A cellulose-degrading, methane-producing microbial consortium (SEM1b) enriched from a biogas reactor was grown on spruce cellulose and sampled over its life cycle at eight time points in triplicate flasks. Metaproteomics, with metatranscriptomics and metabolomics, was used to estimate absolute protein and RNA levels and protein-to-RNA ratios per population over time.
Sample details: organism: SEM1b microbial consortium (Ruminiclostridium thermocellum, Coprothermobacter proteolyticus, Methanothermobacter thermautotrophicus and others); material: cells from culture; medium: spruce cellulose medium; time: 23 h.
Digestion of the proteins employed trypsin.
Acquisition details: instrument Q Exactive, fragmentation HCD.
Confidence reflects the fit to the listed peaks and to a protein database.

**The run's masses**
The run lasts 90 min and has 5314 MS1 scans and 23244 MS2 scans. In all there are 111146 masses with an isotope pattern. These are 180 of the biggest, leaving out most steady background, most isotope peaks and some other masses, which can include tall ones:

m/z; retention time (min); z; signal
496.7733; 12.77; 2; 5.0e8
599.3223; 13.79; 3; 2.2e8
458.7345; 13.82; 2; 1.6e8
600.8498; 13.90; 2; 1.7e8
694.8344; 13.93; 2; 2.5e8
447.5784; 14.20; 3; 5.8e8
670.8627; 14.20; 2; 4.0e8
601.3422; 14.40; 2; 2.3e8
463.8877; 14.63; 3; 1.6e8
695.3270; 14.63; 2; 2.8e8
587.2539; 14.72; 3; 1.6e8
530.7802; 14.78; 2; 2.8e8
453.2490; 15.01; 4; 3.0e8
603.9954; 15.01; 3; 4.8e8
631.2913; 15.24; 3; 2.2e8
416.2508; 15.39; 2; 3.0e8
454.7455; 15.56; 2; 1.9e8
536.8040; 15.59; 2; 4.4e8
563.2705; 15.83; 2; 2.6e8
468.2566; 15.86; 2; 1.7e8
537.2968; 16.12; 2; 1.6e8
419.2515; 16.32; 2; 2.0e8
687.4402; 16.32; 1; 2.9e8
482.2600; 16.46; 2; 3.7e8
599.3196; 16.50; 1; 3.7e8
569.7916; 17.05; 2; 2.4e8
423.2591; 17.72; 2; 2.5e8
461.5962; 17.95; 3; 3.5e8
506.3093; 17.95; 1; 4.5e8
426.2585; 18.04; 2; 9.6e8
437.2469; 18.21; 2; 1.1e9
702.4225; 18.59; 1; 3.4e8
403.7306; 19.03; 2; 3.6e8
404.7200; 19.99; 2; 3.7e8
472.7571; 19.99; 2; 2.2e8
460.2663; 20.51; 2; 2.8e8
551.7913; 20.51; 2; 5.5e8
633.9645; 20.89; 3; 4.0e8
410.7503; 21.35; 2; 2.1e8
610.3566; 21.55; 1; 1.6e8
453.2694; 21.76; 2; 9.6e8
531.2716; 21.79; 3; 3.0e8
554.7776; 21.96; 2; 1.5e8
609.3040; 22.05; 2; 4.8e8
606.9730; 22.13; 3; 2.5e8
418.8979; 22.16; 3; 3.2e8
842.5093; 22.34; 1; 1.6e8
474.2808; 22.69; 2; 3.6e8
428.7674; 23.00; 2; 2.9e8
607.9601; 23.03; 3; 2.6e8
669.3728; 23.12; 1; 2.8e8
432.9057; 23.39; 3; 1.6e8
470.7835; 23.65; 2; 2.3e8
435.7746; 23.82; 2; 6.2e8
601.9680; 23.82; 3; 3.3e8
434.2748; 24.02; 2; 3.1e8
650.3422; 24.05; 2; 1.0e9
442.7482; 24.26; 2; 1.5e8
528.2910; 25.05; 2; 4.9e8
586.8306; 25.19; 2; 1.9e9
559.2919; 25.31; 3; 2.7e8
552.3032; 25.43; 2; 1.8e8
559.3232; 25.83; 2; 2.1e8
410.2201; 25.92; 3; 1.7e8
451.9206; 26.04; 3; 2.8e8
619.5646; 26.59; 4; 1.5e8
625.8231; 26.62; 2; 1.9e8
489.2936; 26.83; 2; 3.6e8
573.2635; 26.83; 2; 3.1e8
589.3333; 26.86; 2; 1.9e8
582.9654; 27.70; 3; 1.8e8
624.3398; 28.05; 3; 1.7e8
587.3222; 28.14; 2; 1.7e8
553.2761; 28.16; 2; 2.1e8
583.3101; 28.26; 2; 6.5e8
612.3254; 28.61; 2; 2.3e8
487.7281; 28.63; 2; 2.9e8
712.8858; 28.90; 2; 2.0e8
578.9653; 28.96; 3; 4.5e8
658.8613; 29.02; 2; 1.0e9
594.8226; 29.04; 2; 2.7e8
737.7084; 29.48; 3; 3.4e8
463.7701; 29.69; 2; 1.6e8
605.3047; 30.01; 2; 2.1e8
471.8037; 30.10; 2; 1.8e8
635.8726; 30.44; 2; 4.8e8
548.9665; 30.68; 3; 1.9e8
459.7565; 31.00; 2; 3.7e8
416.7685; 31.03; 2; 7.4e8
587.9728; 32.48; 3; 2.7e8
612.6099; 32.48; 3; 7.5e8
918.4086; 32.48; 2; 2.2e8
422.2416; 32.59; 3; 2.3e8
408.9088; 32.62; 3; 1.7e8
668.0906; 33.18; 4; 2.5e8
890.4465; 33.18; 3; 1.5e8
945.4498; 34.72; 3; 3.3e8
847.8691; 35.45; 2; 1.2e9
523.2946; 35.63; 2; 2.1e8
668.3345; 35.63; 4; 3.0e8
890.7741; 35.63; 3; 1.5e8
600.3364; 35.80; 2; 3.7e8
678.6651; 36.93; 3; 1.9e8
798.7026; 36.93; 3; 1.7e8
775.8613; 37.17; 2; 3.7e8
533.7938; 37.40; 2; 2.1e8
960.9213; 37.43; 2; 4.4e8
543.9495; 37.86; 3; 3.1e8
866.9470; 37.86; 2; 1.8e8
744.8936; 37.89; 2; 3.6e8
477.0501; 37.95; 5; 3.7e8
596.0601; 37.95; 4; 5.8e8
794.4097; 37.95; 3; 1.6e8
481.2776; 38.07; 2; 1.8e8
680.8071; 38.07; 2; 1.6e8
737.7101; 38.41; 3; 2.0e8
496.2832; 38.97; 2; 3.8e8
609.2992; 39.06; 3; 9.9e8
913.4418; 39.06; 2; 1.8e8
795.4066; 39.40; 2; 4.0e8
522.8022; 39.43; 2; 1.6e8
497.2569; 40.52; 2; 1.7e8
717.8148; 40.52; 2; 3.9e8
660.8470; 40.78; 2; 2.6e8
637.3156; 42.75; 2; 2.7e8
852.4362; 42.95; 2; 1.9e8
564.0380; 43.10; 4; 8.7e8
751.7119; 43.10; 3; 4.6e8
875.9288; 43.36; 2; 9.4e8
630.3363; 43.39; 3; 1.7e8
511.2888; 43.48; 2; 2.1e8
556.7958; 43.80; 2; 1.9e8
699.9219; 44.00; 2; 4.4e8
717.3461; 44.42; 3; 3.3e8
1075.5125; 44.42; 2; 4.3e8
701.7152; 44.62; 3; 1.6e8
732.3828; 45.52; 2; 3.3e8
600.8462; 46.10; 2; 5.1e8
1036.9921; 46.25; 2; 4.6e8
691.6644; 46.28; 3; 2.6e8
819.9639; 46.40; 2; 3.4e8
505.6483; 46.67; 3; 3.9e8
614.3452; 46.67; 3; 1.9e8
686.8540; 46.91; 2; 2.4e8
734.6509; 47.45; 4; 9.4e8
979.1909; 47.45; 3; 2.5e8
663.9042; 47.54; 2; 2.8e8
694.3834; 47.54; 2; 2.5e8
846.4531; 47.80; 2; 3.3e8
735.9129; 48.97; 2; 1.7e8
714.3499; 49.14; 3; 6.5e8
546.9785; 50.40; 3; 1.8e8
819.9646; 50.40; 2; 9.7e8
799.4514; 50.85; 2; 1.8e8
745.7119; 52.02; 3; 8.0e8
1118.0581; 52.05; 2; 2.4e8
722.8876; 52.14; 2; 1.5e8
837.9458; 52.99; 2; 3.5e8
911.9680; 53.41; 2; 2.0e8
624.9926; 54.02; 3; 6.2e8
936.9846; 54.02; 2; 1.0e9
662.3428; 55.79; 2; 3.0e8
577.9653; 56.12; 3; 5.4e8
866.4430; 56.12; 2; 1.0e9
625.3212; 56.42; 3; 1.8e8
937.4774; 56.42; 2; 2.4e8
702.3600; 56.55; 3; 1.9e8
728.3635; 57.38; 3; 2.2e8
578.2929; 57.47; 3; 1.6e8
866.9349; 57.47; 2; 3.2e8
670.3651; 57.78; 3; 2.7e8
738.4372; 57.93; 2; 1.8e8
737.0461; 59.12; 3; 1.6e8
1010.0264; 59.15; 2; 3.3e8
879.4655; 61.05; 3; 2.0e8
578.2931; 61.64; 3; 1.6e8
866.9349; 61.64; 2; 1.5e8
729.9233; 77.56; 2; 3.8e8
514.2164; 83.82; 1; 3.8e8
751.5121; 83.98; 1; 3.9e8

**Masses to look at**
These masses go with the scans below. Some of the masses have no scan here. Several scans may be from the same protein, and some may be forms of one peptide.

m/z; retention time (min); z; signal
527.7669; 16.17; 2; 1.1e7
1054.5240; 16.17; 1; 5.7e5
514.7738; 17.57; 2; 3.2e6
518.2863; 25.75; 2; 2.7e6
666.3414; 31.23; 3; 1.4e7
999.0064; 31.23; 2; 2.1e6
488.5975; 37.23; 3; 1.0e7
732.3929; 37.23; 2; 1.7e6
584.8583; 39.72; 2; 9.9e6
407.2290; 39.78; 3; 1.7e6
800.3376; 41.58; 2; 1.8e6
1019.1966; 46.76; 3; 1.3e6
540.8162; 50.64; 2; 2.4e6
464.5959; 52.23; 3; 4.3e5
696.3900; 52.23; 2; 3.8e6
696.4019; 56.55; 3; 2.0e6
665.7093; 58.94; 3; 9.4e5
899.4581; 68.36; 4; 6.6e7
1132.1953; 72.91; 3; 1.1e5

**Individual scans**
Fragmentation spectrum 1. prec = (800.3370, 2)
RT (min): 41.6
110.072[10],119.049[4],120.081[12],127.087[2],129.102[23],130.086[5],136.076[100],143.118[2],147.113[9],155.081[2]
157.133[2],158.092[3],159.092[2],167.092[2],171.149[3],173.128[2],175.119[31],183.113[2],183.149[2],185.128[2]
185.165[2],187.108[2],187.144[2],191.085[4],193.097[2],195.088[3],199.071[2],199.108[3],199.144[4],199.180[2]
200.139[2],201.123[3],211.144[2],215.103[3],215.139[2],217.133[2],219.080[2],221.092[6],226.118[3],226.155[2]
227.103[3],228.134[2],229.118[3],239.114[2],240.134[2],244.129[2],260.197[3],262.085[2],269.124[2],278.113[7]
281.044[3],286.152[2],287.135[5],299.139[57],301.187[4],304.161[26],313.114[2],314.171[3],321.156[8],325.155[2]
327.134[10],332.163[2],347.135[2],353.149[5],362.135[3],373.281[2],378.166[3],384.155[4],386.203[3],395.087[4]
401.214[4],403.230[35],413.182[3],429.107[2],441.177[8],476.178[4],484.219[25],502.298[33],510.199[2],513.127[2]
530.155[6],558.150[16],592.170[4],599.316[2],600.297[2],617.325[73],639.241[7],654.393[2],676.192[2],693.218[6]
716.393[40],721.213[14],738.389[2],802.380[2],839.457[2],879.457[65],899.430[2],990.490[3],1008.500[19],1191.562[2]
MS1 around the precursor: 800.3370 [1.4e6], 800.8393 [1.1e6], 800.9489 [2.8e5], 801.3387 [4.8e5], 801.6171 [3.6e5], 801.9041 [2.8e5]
Matched peaks: 175.119 (y1 +R) | 304.161 (y2 +E) | 403.230 (y3 +V) | 502.298 (y4 +V) | 617.325 (y5 +D) | 716.393 (y6 +V) | 879.457 (y7 +Y) | 1008.500 (y8 +E) | 327.134 (b2 +YY) | 384.155 (b3 +G) | 441.177 (b4 +G) | 592.170 (b5 +C[Trioxidation]) | 721.213 (b6 +E) | 158.092 (y1-NH3) | 286.152 (y2-H2O) | 287.135 (y2-NH3) | 386.203 (y3-NH3) | 599.316 (y5-H2O) | 600.297 (y5-NH3) | 990.490 (y8-H2O) | 299.139 (a2) | 413.182 (a4) | 693.218 (a6) | 171.149 (int(VV-CO)) | 187.108 (int(VD-CO)) | 193.097 (int(YG-CO)) | 199.144 (int(VV)) | 201.123 (int(VE-CO)) | 215.103 (int(VD)) | 221.092 (int(YG)) | 229.118 (int(VE)) | 278.113 (int(YGG)) | 281.044 (int(C[Trioxidation]E)) | 314.171 (int(VDV)) | 378.166 (int(YVD)) | 395.087 (int(GGC[Trioxidation]E)) | 429.107 (int(YGGC[Trioxidation])) | 136.076 (imm. Y)
Best hit: YYGGC[Trioxidation]EYVDVVER
How sure: 90%
Could also be: nothing close
Protein: Serine hydroxymethyltransferase (glyA, L7VM08, Thermoclostridium stercorarium)

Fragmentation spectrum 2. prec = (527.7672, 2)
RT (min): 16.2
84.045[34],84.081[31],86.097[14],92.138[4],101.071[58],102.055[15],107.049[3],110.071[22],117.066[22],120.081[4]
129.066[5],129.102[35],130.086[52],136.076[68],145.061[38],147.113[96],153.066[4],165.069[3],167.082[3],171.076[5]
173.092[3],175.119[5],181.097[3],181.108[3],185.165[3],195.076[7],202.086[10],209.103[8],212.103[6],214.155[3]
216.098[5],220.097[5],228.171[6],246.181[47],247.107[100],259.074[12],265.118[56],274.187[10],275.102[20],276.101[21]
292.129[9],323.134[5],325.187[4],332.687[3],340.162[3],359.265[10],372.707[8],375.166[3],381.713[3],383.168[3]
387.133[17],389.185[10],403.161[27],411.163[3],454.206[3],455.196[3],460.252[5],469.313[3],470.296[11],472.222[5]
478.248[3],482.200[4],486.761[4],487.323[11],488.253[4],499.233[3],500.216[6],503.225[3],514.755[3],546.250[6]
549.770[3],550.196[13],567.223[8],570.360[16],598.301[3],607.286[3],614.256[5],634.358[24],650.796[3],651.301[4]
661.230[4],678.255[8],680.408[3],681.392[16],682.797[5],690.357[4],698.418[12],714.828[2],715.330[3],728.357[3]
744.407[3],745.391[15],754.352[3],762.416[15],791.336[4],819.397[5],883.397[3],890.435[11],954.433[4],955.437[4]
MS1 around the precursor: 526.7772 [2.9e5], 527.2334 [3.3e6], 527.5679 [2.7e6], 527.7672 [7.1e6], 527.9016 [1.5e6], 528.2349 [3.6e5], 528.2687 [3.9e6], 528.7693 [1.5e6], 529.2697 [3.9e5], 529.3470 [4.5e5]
Matched peaks: 147.113 (y1 +K) | 246.181 (y2 +V) | 359.265 (y3 +I) | 487.323 (y4 +Q) | 634.358 (y5 +M[Oxidation]) | 762.416 (y6 +Q) | 381.713 (y6²⁺) | 129.102 (y1-H2O) | 130.086 (y1-NH3) | 228.171 (y2-H2O) | 469.313 (y4-H2O) | 470.296 (y4-NH3) | 570.360 (y5-CH4SO) | 698.418 (y6-CH4SO) | 745.391 (y6-NH3) | 275.102 (b2-H2O) | 403.161 (b3-H2O) | 550.196 (b4-H2O) | 678.255 (b5-H2O) | 791.336 (b6-H2O) | 102.055 (a1) | 265.118 (a2) | 276.101 (int(QM[Oxidation])) | 292.129 (int(YQ)) | 389.185 (int(M[Oxidation]QI)) | 488.253 (int(M[Oxidation]QIV)) | 567.223 (int(YQM[Oxidation]Q)) | 84.045 (imm. E-H2O) | 84.081 (imm. K-NH3) | 86.097 (imm. L/I) | 101.071 (imm. Q) | 136.076 (imm. Y)
Best hit: EYQM[Oxidation]QIVK
How sure: 99%
Could also be: nothing close
Protein: Serine hydroxymethyltransferase (glyA, L7VM08, Thermoclostridium stercorarium)
Probable co-eluting peptide: SGASDAHAEFM[Oxidation]GEVR (3+), giving 145.061 (b2) | 175.119 (y1) | 216.098 (b3) | 274.187 (y2) | 460.252 (y4) | 607.286 (y5) | 754.352 (y6) | 883.397 (y7) | 954.433 (y8)

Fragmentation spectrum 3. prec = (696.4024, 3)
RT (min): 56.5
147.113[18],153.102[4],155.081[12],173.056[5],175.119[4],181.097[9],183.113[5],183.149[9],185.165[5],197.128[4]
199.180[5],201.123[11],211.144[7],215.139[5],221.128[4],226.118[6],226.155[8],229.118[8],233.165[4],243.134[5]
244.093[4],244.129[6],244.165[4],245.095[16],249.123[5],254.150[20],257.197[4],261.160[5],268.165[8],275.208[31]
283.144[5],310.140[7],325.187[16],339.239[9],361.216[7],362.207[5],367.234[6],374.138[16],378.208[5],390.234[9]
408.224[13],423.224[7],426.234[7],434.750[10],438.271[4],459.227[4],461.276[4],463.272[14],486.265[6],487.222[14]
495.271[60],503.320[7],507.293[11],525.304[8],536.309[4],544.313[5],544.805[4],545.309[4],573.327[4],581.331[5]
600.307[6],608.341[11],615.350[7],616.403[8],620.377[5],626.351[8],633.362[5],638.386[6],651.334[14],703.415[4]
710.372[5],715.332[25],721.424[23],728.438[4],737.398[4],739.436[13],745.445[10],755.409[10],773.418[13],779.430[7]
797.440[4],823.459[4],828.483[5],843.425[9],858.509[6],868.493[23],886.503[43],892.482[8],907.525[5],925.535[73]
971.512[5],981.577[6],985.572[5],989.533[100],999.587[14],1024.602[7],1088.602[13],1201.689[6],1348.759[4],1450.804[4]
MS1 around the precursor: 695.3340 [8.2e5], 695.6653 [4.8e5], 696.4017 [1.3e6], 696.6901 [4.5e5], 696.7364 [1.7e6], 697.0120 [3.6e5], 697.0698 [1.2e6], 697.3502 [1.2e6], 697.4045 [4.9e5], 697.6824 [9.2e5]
Matched peaks: 147.113 (y1 +K) | 275.208 (y2 +K) | 390.234 (y3 +D) | 503.320 (y4 +L) | 616.403 (y5 +L) | 745.445 (y6 +E) | 892.482 (y7 +M[Oxidation]) | 989.533 (y8 +P) | 495.271 (y8²⁺) | 1088.602 (y9 +V) | 544.805 (y9²⁺) | 1201.689 (y10 +L) | 1348.759 (y11 +F) | 626.351 (y17³⁺) | 211.144 (b2 +LP) | 268.165 (b3 +G) | 367.234 (b4 +V) | 438.271 (b5 +A) | 638.386 (b7 +TV) | 739.436 (b8 +T) | 886.503 (b9 +F) | 999.587 (b10 +L) | 257.197 (y2-H2O) | 828.483 (y7-CH4SO) | 925.535 (y8-CH4SO) | 463.272 (y8-CH4SO²⁺) | 486.265 (y8-H2O²⁺) | 1024.602 (y9-CH4SO) | 620.377 (b7-H2O) | 721.424 (b8-H2O) | 868.493 (b9-H2O) | 981.577 (b10-H2O) | 183.149 (a2) | 339.239 (a4) | 858.509 (a9) | 155.081 (int(PG)) | 183.113 (int(TV-H2O)) | 197.128 (int(VP)) | 201.123 (int(TV)) | 215.139 (int(EL-CO)) | 221.128 (int(TF-CO)) | 229.118 (int(LD)) | 233.165 (int(FL-CO)) | 243.134 (int(EL)) | 244.129 (int(DK)) | 245.095 (int(PM[Oxidation])) | 249.123 (int(TF)) | 254.150 (int(PGV)) | 261.160 (int(FL)) | 325.187 (int(PGVA)) | 362.207 (int(TFL)) | 374.138 (int(PM[Oxidation]E)) | 426.234 (int(PGVAT)) | 461.276 (int(VTFL)) | 487.222 (int(PM[Oxidation]EL)) | 525.304 (int(PGVATV)) | 600.307 (int(PM[Oxidation]ELL)) | 715.332 (int(PM[Oxidation]ELLD)) | 545.309 (y9²⁺ 13C)
Best hit: LPGVATVTFLVPM[Oxidation]ELLDKK
How sure: 98%
Could also be: nothing close
Protein: Acetamidase/formamidase (COPRO5265_0613, B5Y871, Coprothermobacter proteolyticus)

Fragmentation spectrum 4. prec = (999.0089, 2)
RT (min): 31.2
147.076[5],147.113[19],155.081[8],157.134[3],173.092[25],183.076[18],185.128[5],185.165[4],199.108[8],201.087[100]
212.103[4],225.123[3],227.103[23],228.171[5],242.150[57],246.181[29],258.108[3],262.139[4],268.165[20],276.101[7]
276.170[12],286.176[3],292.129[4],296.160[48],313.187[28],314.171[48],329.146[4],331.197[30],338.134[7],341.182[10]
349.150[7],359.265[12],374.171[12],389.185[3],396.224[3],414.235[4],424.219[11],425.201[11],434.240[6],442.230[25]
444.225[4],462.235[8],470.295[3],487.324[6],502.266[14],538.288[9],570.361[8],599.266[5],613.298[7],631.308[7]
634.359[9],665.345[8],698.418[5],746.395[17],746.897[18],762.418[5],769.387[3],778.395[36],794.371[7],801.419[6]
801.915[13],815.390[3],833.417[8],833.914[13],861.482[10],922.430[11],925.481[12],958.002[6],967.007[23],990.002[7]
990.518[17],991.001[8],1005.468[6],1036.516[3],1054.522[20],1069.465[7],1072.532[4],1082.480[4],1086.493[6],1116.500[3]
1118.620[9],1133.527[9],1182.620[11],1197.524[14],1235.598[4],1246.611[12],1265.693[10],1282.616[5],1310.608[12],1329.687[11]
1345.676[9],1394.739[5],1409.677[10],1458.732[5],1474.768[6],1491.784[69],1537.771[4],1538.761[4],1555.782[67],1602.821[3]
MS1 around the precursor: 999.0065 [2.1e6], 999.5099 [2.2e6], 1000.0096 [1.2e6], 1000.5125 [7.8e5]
Relative to scan 2, this peptide measures about 942.48 Da heavier. Recurring here: scan 2's y1, y2, y3, y4, y5 and y6.
Matched peaks: 147.113 (y1 +K) | 246.181 (y2 +V) | 359.265 (y3 +I) | 487.324 (y4 +Q) | 634.359 (y5 +M[Oxidation]) | 762.418 (y6 +Q) | 925.481 (y7 +Y) | 1054.522 (y8 +E) | 1182.620 (y9 +K) | 1329.687 (y10 +F) | 665.345 (y10²⁺) | 1458.732 (y11 +E) | 1555.782 (y12 +P) | 778.395 (y12²⁺) | 201.087 (b2 +EA) | 314.171 (b3 +L) | 442.230 (b4 +Q) | 815.390 (b7 +PEF) | 1072.532 (b9 +KE) | 1235.598 (b10 +Y) | 228.171 (y2-H2O) | 470.295 (y4-NH3) | 570.361 (y5-CH4SO) | 698.418 (y6-CH4SO) | 861.482 (y7-CH4SO) | 1036.516 (y8-H2O) | 1118.620 (y9-CH4SO) | 1265.693 (y10-CH4SO) | 1394.739 (y11-CH4SO) | 1491.784 (y12-CH4SO) | 1537.771 (y12-H2O) | 1538.761 (y12-NH3) | 746.395 (y12-CH4SO²⁺) | 769.387 (y12-H2O²⁺) | 833.417 (y13-H2O²⁺) | 833.914 (y13-NH3²⁺) | 183.076 (b2-H2O) | 296.160 (b3-H2O) | 424.219 (b4-H2O) | 425.201 (b4-NH3) | 173.092 (a2) | 286.176 (a3) | 414.235 (a4) | 967.007 (parent-CH4SO²⁺) | 990.002 (parent-H2O²⁺) | 157.134 (int(AL-CO)) | 185.128 (int(AL)) | 199.108 (int(PE-CO)) | 227.103 (int(PE)) | 242.150 (int(LQ)) | 276.101 (int(QM[Oxidation])) | 276.170 (int(FK)) | 292.129 (int(YQ)) | 313.187 (int(ALQ)) | 374.171 (int(PEF)) | 389.185 (int(M[Oxidation]QI)) | 502.266 (int(PEFK)) | 631.308 (int(PEFKE)) | 794.371 (int(PEFKEY)) | 746.897 (y12-CH4SO²⁺ 13C)
Best hit: EALQPEFKEYQM[Oxidation]QIVK
How sure: 99%
Could also be: nothing close
Protein: Serine hydroxymethyltransferase (glyA, L7VM08, Thermoclostridium stercorarium)

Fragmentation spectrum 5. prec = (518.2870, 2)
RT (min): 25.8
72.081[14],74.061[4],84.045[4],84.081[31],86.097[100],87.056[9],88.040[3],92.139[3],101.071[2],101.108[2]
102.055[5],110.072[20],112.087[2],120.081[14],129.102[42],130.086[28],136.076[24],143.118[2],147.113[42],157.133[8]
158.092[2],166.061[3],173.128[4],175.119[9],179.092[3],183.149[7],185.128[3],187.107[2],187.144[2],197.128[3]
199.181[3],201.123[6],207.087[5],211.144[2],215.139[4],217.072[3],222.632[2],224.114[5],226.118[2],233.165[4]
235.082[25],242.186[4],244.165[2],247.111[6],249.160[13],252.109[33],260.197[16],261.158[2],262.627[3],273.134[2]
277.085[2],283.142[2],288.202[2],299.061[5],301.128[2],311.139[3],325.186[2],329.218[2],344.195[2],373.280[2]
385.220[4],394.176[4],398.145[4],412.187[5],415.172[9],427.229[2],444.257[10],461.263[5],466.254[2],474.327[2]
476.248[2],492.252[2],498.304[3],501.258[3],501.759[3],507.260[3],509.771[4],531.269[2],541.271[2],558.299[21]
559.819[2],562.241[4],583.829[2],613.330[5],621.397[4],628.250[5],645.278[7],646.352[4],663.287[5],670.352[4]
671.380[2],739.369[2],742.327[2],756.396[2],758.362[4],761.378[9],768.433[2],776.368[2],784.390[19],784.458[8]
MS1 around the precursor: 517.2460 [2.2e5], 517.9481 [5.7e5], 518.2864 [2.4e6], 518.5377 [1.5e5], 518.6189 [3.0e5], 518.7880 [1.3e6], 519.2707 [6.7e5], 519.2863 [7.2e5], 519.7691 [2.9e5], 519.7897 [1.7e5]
Matched peaks: 147.113 (y1 +K) | 260.197 (y2 +L) | 373.280 (y3 +I) | 474.327 (y4 +T) | 621.397 (y5 +F) | 784.458 (y6 +Y) | 461.263 (y7²⁺ +H) | 252.109 (b2 +NH) | 415.172 (b3 +Y) | 562.241 (b4 +F) | 663.287 (b5 +T) | 776.368 (b6 +I) | 129.102 (y1-H2O) | 130.086 (y1-NH3) | 242.186 (y2-H2O) | 235.082 (b2-NH3) | 398.145 (b3-NH3) | 645.278 (b5-H2O) | 758.362 (b6-H2O) | 87.056 (a1) | 224.114 (a2) | 509.771 (parent-NH3²⁺) | 187.144 (int(TI-CO)) | 197.128 (int(TI-H2O)) | 215.139 (int(TI)) | 273.134 (int(HY-CO)) | 283.142 (int(YF-CO)) | 301.128 (int(HY)) | 311.139 (int(YF)) | 394.176 (int(YFT-H2O)) | 412.187 (int(YFT)) | 74.061 (imm. T) | 84.081 (imm. K-NH3) | 86.097 (imm. L/I) | 101.108 (imm. K) | 110.072 (imm. H) | 120.081 (imm. F) | 136.076 (imm. Y)
Best hit: NHYFTILK
How sure: 99%
Could also be: nothing close
Protein: AAA domain-containing protein (Cthe_0626, A3DD32, Acetivibrio thermocellus)

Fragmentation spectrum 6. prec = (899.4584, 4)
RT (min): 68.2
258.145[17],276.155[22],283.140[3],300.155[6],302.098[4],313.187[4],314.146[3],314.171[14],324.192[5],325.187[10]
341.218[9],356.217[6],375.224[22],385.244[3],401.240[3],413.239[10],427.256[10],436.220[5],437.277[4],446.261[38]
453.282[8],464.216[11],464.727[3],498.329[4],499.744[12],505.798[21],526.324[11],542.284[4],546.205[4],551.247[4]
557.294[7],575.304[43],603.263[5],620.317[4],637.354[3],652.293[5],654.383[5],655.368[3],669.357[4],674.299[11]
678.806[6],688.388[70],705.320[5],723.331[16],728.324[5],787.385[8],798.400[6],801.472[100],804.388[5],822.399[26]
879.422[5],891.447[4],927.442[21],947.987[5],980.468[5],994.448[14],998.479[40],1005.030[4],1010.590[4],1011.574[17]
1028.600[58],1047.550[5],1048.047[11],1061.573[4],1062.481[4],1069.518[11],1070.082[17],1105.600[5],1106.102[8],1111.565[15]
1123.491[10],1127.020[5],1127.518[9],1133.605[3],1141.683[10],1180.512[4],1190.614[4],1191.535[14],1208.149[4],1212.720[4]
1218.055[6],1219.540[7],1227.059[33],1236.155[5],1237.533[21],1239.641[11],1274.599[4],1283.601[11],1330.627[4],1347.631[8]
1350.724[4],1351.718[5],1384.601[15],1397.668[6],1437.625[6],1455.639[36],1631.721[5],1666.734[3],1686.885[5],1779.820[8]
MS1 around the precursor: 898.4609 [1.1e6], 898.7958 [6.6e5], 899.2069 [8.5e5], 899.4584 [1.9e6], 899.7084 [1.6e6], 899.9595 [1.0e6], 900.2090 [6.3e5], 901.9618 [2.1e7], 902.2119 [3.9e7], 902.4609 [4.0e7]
Matched peaks: nothing assigned
Best hit: no peptide assigned
A peptide near this m/z would explain some peaks: DKGYSTAVGDEGGFAPNLKTDEEAIQVILEAVEK (4+), giving 276.155 (y2) | 375.224 (y3) | 446.261 (y4) | 464.216 (b4) | 551.247 (b5) | 575.304 (y5) | 652.293 (b6) | 688.388 (y6) | 723.331 (b7) | 801.472 (y7) | 822.399 (b8) | 879.422 (b9) | 994.448 (b10) | 1028.600 (y9) | 1123.491 (b11) | 1141.683 (y10) | 1180.512 (b12) | 1212.720 (y11) | 1237.533 (b13) | 1384.601 (b14) | 1455.639 (b15) | 1666.734 (b17) | 1686.885 (y15) | 1779.820 (b18)

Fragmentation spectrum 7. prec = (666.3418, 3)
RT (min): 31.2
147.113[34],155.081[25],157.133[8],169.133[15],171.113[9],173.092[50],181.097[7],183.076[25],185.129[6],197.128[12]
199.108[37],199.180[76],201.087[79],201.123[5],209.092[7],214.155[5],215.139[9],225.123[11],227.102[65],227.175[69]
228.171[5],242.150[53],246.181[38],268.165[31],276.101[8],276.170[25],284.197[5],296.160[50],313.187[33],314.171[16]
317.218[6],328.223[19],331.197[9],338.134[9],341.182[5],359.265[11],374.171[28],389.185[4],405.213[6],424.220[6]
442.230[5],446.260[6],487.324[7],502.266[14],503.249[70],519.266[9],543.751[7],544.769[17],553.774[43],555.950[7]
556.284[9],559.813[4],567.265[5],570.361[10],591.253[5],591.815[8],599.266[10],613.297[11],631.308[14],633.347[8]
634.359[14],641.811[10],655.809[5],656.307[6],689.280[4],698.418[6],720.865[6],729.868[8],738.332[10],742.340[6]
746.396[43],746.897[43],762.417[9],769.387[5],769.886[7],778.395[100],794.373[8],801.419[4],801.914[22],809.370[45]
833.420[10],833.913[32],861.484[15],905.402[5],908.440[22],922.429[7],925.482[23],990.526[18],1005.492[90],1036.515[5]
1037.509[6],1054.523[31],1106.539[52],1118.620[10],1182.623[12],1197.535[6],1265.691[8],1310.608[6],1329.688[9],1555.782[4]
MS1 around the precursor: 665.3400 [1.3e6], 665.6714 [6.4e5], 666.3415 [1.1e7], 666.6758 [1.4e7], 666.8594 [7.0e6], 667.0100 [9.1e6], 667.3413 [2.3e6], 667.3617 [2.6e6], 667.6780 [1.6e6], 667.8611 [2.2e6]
Same neutral mass as scan 4, in a different charge state and at about the same time. Shared peaks include scan 4's y5, y6, y7, y8, y9, y10, y12 and y12²⁺.
Matched peaks: 147.113 (y1 +K) | 246.181 (y2 +V) | 359.265 (y3 +I) | 487.324 (y4 +Q) | 634.359 (y5 +M[Oxidation]) | 762.417 (y6 +Q) | 925.482 (y7 +Y) | 1054.523 (y8 +E) | 1182.623 (y9 +K) | 591.815 (y9²⁺) | 1329.688 (y10 +F) | 729.868 (y11²⁺ +E) | 1555.782 (y12 +P) | 778.395 (y12²⁺) | 201.087 (b2 +EA) | 314.171 (b3 +L) | 442.230 (b4 +Q) | 228.171 (y2-H2O) | 570.361 (y5-CH4SO) | 698.418 (y6-CH4SO) | 861.484 (y7-CH4SO) | 990.526 (y8-CH4SO) | 1036.515 (y8-H2O) | 1118.620 (y9-CH4SO) | 559.813 (y9-CH4SO²⁺) | 1265.691 (y10-CH4SO) | 720.865 (y11-H2O²⁺) | 746.396 (y12-CH4SO²⁺) | 769.387 (y12-H2O²⁺) | 769.886 (y12-NH3²⁺) | 833.420 (y13-H2O²⁺) | 833.913 (y13-NH3²⁺) | 183.076 (b2-H2O) | 296.160 (b3-H2O) | 424.220 (b4-H2O) | 173.092 (a2) | 313.187 (int(ALQ)) | 374.171 (int(PEF)) | 389.185 (int(M[Oxidation]QI)) | 405.213 (int(EFK)) | 502.266 (int(PEFK)) | 631.308 (int(PEFKE)) | 794.373 (int(PEFKEY)) | 746.897 (y12-CH4SO²⁺ 13C) | 1037.509 (y8-H2O 13C)
Best hit: EALQPEFKEYQM[Oxidation]QIVK
How sure: 99%
Could also be: nothing close
Protein: Serine hydroxymethyltransferase (glyA, L7VM08, Thermoclostridium stercorarium)

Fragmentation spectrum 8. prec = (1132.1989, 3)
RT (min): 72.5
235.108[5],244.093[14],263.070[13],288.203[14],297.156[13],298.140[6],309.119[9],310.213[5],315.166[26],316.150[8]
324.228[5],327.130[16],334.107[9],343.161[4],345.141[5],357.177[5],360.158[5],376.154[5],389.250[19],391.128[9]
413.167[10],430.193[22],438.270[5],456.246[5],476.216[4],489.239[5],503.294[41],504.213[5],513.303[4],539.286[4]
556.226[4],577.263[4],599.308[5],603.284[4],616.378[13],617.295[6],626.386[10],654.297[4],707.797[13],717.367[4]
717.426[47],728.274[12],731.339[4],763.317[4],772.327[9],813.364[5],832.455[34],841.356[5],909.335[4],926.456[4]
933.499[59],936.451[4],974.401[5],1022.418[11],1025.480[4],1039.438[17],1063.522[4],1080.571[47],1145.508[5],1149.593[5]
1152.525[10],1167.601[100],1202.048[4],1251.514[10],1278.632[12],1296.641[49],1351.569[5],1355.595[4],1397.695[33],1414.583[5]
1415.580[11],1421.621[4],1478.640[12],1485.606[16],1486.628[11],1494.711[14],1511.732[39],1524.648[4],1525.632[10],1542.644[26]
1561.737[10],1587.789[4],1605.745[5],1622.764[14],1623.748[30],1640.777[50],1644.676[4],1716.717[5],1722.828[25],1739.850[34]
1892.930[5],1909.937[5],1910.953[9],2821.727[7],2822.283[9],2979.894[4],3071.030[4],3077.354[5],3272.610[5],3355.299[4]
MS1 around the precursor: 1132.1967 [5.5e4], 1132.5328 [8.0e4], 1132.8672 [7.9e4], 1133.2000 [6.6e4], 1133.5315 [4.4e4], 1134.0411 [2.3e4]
Matched peaks: 288.203 (y2 +LR) | 389.250 (y3 +T) | 503.294 (y4 +N) | 616.378 (y5 +L) | 717.426 (y6 +T) | 832.455 (y7 +D) | 933.499 (y8 +T) | 1080.571 (y9 +F) | 1167.601 (y10 +S) | 1296.641 (y11 +E) | 1397.695 (y12 +T) | 1511.732 (y13 +N) | 1640.777 (y14 +E) | 1739.850 (y15 +V) | 1909.937 (y17 +GI) | 315.166 (b3 +NSL) | 430.193 (b4 +D) | 577.263 (b5 +F) | 1039.438 (b9) | 1152.525 (b10 +L) | 1414.583 (b12 +M[Oxidation]D) | 1542.644 (b14 +AG) | 1149.593 (y10-H2O) | 1278.632 (y11-H2O) | 1494.711 (y13-NH3) | 1622.764 (y14-H2O) | 1623.748 (y14-NH3) | 1722.828 (y15-NH3) | 1892.930 (y17-NH3) | 297.156 (b3-H2O) | 298.140 (b3-NH3) | 413.167 (b4-NH3) | 909.335 (b8-NH3) | 1022.418 (b9-NH3) | 1421.621 (b13-CH4SO) | 1478.640 (b14-CH4SO) | 1524.648 (b14-H2O) | 1525.632 (b14-NH3) | 235.108 (int(SF)) | 244.093 (int(EN)) | 263.070 (int(M[Oxidation]D)) | 316.150 (int(SLD)) | 327.130 (int(ENT-H2O)) | 334.107 (int(M[Oxidation]DA)) | 343.161 (int(VEN)) | 345.141 (int(ENT)) | 357.177 (int(DAGI)) | 376.154 (int(LM[Oxidation]D)) | 391.128 (int(M[Oxidation]DAG)) | 456.246 (int(IVEN)) | 489.239 (int(LLM[Oxidation]D)) | 1910.953 (y17 13C)
Best hit: NSLDFDSM[Oxidation]LLM[Oxidation]DAGIVENTESFTDTLNTLR
How sure: 99%
Could also be: nothing close
Protein: AAA domain-containing protein (Cthe_0626, A3DD32, Acetivibrio thermocellus)

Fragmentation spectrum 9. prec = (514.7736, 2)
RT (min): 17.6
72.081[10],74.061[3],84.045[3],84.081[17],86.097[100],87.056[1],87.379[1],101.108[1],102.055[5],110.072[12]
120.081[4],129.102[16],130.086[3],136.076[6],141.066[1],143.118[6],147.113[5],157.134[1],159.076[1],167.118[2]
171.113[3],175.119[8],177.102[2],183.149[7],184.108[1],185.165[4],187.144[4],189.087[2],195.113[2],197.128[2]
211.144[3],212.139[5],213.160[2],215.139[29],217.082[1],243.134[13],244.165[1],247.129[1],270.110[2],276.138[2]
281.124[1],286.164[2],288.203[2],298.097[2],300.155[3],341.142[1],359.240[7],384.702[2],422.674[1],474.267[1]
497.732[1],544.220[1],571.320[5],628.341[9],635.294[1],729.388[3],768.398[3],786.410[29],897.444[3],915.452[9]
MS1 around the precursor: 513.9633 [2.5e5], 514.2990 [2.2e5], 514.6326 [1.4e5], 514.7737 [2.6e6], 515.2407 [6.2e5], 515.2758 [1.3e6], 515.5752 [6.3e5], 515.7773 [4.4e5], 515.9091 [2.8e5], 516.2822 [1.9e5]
Matched peaks: 175.119 (y1 +R) | 288.203 (y2 +I) | 359.240 (y3 +A) | 474.267 (y4 +D) | 571.320 (y5 +P) | 286.164 (y5²⁺) | 628.341 (y6 +G) | 729.388 (y7 +T) | 786.410 (y8 +G) | 915.452 (y9 +E) | 243.134 (b2 +IE) | 300.155 (b3 +G) | 768.398 (y8-H2O) | 384.702 (y8-H2O²⁺) | 897.444 (y9-H2O) | 215.139 (a2) | 141.066 (int(GT-H2O)) | 159.076 (int(GT)) | 270.110 (int(GPD)) | 341.142 (int(GPDA)) | 74.061 (imm. T) | 84.045 (imm. E-H2O) | 86.097 (imm. L/I) | 102.055 (imm. E)
Best hit: IEGTGPDAIR
How sure: 99%
Could also be: nothing close
Protein: Acetamidase/formamidase (COPRO5265_0613, B5Y871, Coprothermobacter proteolyticus)

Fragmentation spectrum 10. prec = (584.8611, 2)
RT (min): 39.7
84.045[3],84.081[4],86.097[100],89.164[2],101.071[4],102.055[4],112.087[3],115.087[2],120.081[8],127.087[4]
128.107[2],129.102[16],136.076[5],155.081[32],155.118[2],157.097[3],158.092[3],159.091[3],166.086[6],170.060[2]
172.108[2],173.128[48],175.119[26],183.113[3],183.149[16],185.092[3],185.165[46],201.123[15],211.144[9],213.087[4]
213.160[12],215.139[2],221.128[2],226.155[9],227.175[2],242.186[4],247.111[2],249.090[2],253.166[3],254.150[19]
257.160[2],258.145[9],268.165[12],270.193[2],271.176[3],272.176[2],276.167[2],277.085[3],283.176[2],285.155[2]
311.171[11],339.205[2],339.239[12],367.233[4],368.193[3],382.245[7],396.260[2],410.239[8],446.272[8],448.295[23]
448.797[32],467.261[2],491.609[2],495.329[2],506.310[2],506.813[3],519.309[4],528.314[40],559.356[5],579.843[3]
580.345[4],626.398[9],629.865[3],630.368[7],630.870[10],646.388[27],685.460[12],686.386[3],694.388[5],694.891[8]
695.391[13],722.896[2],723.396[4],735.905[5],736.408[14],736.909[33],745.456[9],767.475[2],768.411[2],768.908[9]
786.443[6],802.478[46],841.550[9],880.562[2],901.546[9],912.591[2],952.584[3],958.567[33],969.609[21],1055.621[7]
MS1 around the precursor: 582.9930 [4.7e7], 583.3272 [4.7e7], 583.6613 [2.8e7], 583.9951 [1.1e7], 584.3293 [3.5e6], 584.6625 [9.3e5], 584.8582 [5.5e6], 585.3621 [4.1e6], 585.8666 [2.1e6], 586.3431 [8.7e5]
Matched peaks: 175.119 (y1 +R) | 276.167 (y2 +T) | 446.272 (y4 +GL) | 559.356 (y5 +I) | 646.388 (y6 +S) | 745.456 (y7 +V) | 802.478 (y8 +G) | 901.546 (y9 +V) | 958.567 (y10 +G) | 1055.621 (y11 +P) | 528.314 (y11²⁺) | 211.144 (b2 +LP) | 268.165 (b3 +G) | 367.233 (b4 +V) | 158.092 (y1-NH3) | 519.309 (y11-H2O²⁺) | 183.149 (a2) | 339.239 (a4) | 254.150 (int(PGV)) | 258.145 (int(SIG)) | 311.171 (int(PGVG)) | 410.239 (int(PGVGV)) | 86.097 (imm. L/I) | 112.087 (imm. R-NH3)
Best hit: LPGVGVSIGLTR
How sure: 90%
Could also be: nothing close
Protein: Histidine--tRNA ligase (hisS, F4LQQ3, Tepidanaerobacter acetatoxydans)

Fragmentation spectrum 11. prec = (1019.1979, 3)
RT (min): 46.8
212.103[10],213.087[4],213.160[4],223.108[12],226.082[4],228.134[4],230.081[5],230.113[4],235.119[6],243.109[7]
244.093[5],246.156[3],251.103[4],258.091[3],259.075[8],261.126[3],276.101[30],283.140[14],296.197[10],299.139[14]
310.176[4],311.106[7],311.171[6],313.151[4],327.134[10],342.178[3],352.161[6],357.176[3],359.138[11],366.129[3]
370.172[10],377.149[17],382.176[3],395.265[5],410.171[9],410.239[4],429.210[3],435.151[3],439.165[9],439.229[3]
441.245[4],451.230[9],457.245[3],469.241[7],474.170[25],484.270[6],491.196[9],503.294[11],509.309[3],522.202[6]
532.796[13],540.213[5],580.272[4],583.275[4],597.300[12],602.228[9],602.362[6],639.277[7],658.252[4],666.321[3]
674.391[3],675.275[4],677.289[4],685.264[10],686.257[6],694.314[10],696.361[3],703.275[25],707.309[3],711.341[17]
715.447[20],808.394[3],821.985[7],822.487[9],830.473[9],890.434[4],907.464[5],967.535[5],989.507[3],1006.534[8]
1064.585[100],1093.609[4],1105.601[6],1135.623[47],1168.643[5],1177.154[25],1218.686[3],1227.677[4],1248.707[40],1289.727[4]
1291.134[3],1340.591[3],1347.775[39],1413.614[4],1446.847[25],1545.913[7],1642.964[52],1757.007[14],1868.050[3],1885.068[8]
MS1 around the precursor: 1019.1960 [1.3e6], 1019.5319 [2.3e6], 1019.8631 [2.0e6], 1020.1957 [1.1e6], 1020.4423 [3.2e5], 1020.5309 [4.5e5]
Matched peaks: 246.156 (y2 +AR) | 503.294 (y5 +GTV) | 602.362 (y6 +V) | 715.447 (y7 +L) | 830.473 (y8 +D) | 967.535 (y9 +H) | 484.270 (y9²⁺) | 1064.585 (y10 +P) | 532.796 (y10²⁺) | 1135.623 (y11 +A) | 1248.707 (y12 +L) | 1347.775 (y13 +V) | 674.391 (y13²⁺) | 1446.847 (y14 +V) | 1545.913 (y15 +V) | 1642.964 (y16 +P) | 821.985 (y16²⁺) | 1757.007 (y17 +N) | 1885.068 (y18 +Q) | 1177.154 (y23²⁺) | 1227.677 (y24²⁺ +T) | 327.134 (b2 +YY) | 474.170 (b3 +M[Oxidation]) | 602.228 (b4 +Q) | 703.275 (b5 +T) | 1413.614 (b12) | 1868.050 (y18-NH3) | 1168.643 (y23-NH3²⁺) | 410.171 (b3-CH4SO) | 639.277 (b5-CH4SO) | 685.264 (b5-H2O) | 299.139 (a2) | 212.103 (int(NP)) | 213.160 (int(VL)) | 228.134 (int(VQ)) | 230.113 (int(QT)) | 235.119 (int(PH)) | 243.109 (int(QN)) | 276.101 (int(M[Oxidation]Q)) | 283.140 (int(PAN)) | 296.197 (int(PVV)) | 311.106 (int(YM[Oxidation])) | 311.171 (int(NPV)) | 342.178 (int(VQN)) | 359.138 (int(M[Oxidation]QT-H2O)) | 370.172 (int(PANS)) | 377.149 (int(M[Oxidation]QT)) | 395.265 (int(PVVV)) | 410.239 (int(NPVV)) | 429.210 (int(NSVQ)) | 439.165 (int(YM[Oxidation]Q)) | 439.229 (int(VQNP)) | 469.241 (int(PANSV)) | 540.213 (int(YM[Oxidation]QT)) | 597.300 (int(PANSVQ)) | 822.487 (y16²⁺ 13C)
Best hit: YYM[Oxidation]QTPANSVQNPVVVLAPHDLVGTVAR
How sure: 99%
Could also be: nothing close
Protein: Acetamidase/formamidase (COPRO5265_0613, B5Y871, Coprothermobacter proteolyticus)

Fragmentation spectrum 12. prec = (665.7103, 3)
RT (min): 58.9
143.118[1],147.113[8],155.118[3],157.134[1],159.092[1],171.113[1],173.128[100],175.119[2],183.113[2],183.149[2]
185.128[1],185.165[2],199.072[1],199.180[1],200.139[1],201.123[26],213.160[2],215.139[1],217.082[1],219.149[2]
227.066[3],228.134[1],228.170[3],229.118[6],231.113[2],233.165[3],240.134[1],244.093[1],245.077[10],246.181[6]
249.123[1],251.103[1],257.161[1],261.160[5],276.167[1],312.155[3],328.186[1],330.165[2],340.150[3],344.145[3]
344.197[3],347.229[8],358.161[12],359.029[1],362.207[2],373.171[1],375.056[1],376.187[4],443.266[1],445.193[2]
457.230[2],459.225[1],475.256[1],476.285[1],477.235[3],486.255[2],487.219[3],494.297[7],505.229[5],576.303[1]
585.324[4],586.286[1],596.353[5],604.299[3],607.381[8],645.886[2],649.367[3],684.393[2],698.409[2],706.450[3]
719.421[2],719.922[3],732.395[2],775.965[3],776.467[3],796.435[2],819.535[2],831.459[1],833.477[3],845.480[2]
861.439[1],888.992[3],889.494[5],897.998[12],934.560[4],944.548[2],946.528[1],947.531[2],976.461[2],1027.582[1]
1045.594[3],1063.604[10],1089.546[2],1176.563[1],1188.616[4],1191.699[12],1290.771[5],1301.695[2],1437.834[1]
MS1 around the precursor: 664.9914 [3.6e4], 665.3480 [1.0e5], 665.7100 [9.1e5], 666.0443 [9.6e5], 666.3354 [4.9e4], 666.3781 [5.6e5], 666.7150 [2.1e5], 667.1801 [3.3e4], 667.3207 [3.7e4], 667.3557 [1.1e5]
Matched peaks: 147.113 (y1 +K) | 246.181 (y2 +V) | 347.229 (y3 +T) | 494.297 (y4 +F) | 607.381 (y5 +L) | 706.450 (y6 +V) | 819.535 (y7 +L) | 934.560 (y8 +D) | 1063.604 (y9 +E) | 1191.699 (y10 +K) | 596.353 (y10²⁺) | 1290.771 (y11 +V) | 645.886 (y11²⁺) | 1437.834 (y12 +F) | 719.421 (y12²⁺) | 775.965 (y13²⁺ +L) | 833.477 (y14²⁺ +D) | 897.998 (y15²⁺ +E) | 947.531 (y16²⁺ +V) | 201.123 (b2 +TV) | 330.165 (b3 +E) | 445.193 (b4 +D) | 228.170 (y2-H2O) | 476.285 (y4-H2O) | 1045.594 (y9-H2O) | 888.992 (y15-H2O²⁺) | 183.113 (b2-H2O) | 312.155 (b3-H2O) | 173.128 (a2) | 185.165 (int(LV-CO)) | 213.160 (int(LV)) | 217.082 (int(ED-CO)) | 227.066 (int(ED-H2O)) | 229.118 (int(VE)) | 231.113 (int(FT-H2O)) | 233.165 (int(LF-CO)) | 245.077 (int(ED)) | 249.123 (int(FT)) | 261.160 (int(LF)) | 328.186 (int(DLV)) | 340.150 (int(EDL-H2O)) | 344.145 (int(VED)) | 344.197 (int(LFT-H2O)) | 358.161 (int(EDL)) | 362.207 (int(LFT)) | 373.171 (int(KED)) | 376.187 (int(DLF)) | 457.230 (int(VEDL)) | 475.256 (int(DLFV)) | 486.255 (int(KEDL)) | 505.229 (int(EDLF)) | 719.922 (y12²⁺ 13C) | 776.467 (y13²⁺ 13C) | 889.494 (y15-H2O²⁺ 13C)
Best hit: TVEDLFVKEDLVLFTVK
How sure: 99%
Could also be: nothing close
Protein: AAA domain-containing protein (Cthe_0626, A3DD32, Acetivibrio thermocellus)

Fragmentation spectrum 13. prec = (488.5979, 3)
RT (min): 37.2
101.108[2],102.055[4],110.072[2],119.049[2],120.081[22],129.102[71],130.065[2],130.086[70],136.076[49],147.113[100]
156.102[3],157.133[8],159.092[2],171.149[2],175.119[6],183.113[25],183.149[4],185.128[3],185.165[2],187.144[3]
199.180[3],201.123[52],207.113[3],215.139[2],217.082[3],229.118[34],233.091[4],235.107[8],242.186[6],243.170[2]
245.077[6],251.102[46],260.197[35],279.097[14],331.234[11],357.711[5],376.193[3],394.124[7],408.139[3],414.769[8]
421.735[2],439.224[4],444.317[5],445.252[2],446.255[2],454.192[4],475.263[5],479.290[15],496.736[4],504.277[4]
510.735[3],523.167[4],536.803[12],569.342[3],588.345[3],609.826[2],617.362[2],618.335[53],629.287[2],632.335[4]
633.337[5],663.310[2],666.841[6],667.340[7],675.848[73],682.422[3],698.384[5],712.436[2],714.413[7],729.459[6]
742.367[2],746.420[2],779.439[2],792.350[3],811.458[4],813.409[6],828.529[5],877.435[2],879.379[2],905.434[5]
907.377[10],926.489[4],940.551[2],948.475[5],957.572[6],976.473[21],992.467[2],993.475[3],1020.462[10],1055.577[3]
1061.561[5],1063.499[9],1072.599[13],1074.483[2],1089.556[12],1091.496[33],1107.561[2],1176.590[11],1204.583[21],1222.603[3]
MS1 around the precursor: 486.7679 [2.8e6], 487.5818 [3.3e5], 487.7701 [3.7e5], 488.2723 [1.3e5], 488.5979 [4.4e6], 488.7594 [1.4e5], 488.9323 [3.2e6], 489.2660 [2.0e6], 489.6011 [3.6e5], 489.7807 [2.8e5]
Matched peaks: 147.113 (y1 +K) | 260.197 (y2 +L) | 331.234 (y3 +A) | 444.317 (y4 +L) | 729.459 (y6 +RE) | 828.529 (y7 +V) | 414.769 (y7²⁺) | 957.572 (y8 +E) | 479.290 (y8²⁺) | 1072.599 (y9 +D) | 536.803 (y9²⁺) | 618.335 (y10²⁺ +Y) | 675.848 (y11²⁺ +D) | 229.118 (b2 +ID) | 1020.462 (b8) | 510.735 (b8²⁺) | 1204.583 (b10 +LA) | 129.102 (y1-H2O) | 130.086 (y1-NH3) | 242.186 (y2-H2O) | 243.170 (y2-NH3) | 712.436 (y6-NH3) | 940.551 (y8-NH3) | 1055.577 (y9-NH3) | 609.826 (y10-NH3²⁺) | 666.841 (y11-H2O²⁺) | 667.340 (y11-NH3²⁺) | 201.123 (a2) | 992.467 (a8) | 1176.590 (a10) | 157.133 (int(LA-CO)) | 185.128 (int(LA)) | 217.082 (int(DE-CO)) | 245.077 (int(DE)) | 251.102 (int(DY-CO)) | 279.097 (int(DY)) | 394.124 (int(DYD)) | 408.139 (int(YDE)) | 523.167 (int(DYDE)) | 101.108 (imm. K) | 102.055 (imm. E) | 136.076 (imm. Y)
Best hit: IDYDEVRELALK
How sure: 99%
Could also be: nothing close
Protein: Serine hydroxymethyltransferase (glyA, L7VM08, Thermoclostridium stercorarium)

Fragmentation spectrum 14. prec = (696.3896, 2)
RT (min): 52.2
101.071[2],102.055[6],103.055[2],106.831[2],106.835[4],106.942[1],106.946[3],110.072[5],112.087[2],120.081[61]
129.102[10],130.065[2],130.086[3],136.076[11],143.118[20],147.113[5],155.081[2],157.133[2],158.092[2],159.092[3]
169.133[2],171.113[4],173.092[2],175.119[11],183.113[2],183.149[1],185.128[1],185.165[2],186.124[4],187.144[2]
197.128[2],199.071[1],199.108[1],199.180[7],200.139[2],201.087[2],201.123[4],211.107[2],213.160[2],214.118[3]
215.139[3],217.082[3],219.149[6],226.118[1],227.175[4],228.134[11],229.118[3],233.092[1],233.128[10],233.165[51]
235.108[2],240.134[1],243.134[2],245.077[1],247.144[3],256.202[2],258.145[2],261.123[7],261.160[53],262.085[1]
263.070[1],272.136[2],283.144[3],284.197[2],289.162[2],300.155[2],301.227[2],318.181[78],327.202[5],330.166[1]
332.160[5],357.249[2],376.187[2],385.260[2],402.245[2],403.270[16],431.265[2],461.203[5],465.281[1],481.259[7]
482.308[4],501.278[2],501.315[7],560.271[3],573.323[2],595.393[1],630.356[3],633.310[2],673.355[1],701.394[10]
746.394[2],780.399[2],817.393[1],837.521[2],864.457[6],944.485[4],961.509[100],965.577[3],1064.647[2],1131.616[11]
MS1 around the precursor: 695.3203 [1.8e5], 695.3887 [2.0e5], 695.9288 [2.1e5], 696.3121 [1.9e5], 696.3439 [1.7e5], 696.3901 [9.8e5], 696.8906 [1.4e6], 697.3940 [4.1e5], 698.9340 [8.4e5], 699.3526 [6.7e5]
Matched peaks: 175.119 (y1 +R) | 289.162 (y2 +N) | 402.245 (y3 +L) | 501.315 (y4 +V) | 630.356 (y5 +E) | 701.394 (y6 +A) | 864.457 (y7 +Y) | 961.509 (y8 +P) | 481.259 (y8²⁺) | 1131.616 (y10 +GI) | 261.160 (b2 +FL) | 318.181 (b3 +G) | 431.265 (b4 +I) | 158.092 (y1-NH3) | 272.136 (y2-NH3) | 944.485 (y8-NH3) | 233.165 (a2) | 403.270 (a4) | 143.118 (int(LG-CO)) | 171.113 (int(LG)) | 173.092 (int(AE-CO)) | 185.165 (int(VL-CO)) | 200.139 (int(LN-CO)) | 201.087 (int(AE)) | 201.123 (int(EV-CO)) | 211.107 (int(EV-H2O)) | 213.160 (int(VL)) | 228.134 (int(LN)) | 229.118 (int(EV)) | 233.128 (int(PY-CO)) | 235.108 (int(YA)) | 261.123 (int(PY)) | 284.197 (int(LGI)) | 300.155 (int(AEV)) | 327.202 (int(VLN)) | 332.160 (int(PYA)) | 461.203 (int(PYAE)) | 560.271 (int(PYAEV)) | 673.355 (int(PYAEVL)) | 102.055 (imm. E) | 112.087 (imm. R-NH3) | 120.081 (imm. F) | 136.076 (imm. Y)
Best hit: FLGIPYAEVLNR
How sure: 99%
Could also be: nothing close
Protein: Acetamidase/formamidase (COPRO5265_0613, B5Y871, Coprothermobacter proteolyticus)

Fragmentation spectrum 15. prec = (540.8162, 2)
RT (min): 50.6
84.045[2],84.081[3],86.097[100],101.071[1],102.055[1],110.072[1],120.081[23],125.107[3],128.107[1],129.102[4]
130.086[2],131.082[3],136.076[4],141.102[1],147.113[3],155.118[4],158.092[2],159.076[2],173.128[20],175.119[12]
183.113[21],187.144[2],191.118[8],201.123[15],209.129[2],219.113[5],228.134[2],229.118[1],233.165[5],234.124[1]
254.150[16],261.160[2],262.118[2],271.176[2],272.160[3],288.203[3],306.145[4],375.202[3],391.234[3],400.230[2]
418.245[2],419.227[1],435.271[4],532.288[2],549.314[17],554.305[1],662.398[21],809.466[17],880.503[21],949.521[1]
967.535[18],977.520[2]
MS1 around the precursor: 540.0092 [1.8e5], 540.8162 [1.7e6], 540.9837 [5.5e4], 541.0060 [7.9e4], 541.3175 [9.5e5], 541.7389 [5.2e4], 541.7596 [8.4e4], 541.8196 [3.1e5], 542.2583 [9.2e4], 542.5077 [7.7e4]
Matched peaks: 175.119 (y1 +R) | 288.203 (y2 +L) | 435.271 (y3 +F) | 549.314 (y4 +N) | 662.398 (y5 +I) | 809.466 (y6 +F) | 880.503 (y7 +A) | 967.535 (y8 +S) | 201.123 (b2 +LS) | 272.160 (b3 +A) | 419.227 (b4 +F) | 158.092 (y1-NH3) | 271.176 (y2-NH3) | 418.245 (y3-NH3) | 532.288 (y4-NH3) | 949.521 (y8-H2O) | 183.113 (b2-H2O) | 254.150 (b3-H2O) | 173.128 (a2) | 391.234 (a4) | 131.082 (int(SA-CO)) | 159.076 (int(SA)) | 191.118 (int(AF-CO)) | 219.113 (int(AF)) | 228.134 (int(IN)) | 233.165 (int(FI-CO)) | 234.124 (int(NF-CO)) | 261.160 (int(FI)) | 262.118 (int(NF)) | 306.145 (int(SAF)) | 375.202 (int(FIN)) | 86.097 (imm. L/I) | 120.081 (imm. F)
Best hit: LSAFINFLR
How sure: 99%
Could also be: nothing close
Protein: AAA domain-containing protein (Cthe_0626, A3DD32, Acetivibrio thermocellus)

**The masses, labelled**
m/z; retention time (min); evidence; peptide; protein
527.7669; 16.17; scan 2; EYQM[Oxidation]QIVK; glyA
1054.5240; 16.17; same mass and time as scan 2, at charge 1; EYQM[Oxidation]QIVK; glyA
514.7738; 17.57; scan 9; IEGTGPDAIR; Acetamidase/formamidase (B5Y871)
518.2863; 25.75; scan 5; NHYFTILK; AAA domain-containing protein (A3DD32)
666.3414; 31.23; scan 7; EALQPEFKEYQM[Oxidation]QIVK; glyA
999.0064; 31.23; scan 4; EALQPEFKEYQM[Oxidation]QIVK; glyA
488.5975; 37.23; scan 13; IDYDEVRELALK; glyA
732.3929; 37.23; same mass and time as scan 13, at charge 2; IDYDEVRELALK; glyA
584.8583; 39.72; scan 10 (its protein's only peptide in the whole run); LPGVGVSIGLTR; hisS (rests on one peptide)
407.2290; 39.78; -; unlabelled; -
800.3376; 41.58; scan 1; YYGGC[Trioxidation]EYVDVVER; glyA
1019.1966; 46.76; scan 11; YYM[Oxidation]QTPANSVQNPVVVLAPHDLVGTVAR; Acetamidase/formamidase (B5Y871)
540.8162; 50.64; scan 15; LSAFINFLR; AAA domain-containing protein (A3DD32)
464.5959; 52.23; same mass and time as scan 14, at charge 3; FLGIPYAEVLNR; Acetamidase/formamidase (B5Y871)
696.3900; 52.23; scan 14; FLGIPYAEVLNR; Acetamidase/formamidase (B5Y871)
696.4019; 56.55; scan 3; LPGVATVTFLVPM[Oxidation]ELLDKK; Acetamidase/formamidase (B5Y871)
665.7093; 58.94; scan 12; TVEDLFVKEDLVLFTVK; AAA domain-containing protein (A3DD32)
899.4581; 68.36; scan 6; unlabelled; -
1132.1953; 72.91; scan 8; NSLDFDSM[Oxidation]LLM[Oxidation]DAGIVENTESFTDTLNTLR; AAA domain-containing protein (A3DD32)

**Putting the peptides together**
- Scans 1, 2, 4, 7 and 13: 4 peptides of Serine hydroxymethyltransferase (glyA, L7VM08, Thermoclostridium stercorarium). These scans cover residues 62-74, 152-163 and 274-289 of its 411 residues.
- Scans 3, 9, 11 and 14: 4 peptides of Acetamidase/formamidase (COPRO5265_0613, B5Y871, Coprothermobacter proteolyticus). These scans cover residues 122-131, 176-203, 382-393 and 405-423 of its 435 residues.
- Scans 5, 8, 12 and 15: 4 peptides of AAA domain-containing protein (Cthe_0626, A3DD32, Acetivibrio thermocellus). These scans cover residues 43-72, 322-330, 375-391 and 460-467 of its 470 residues.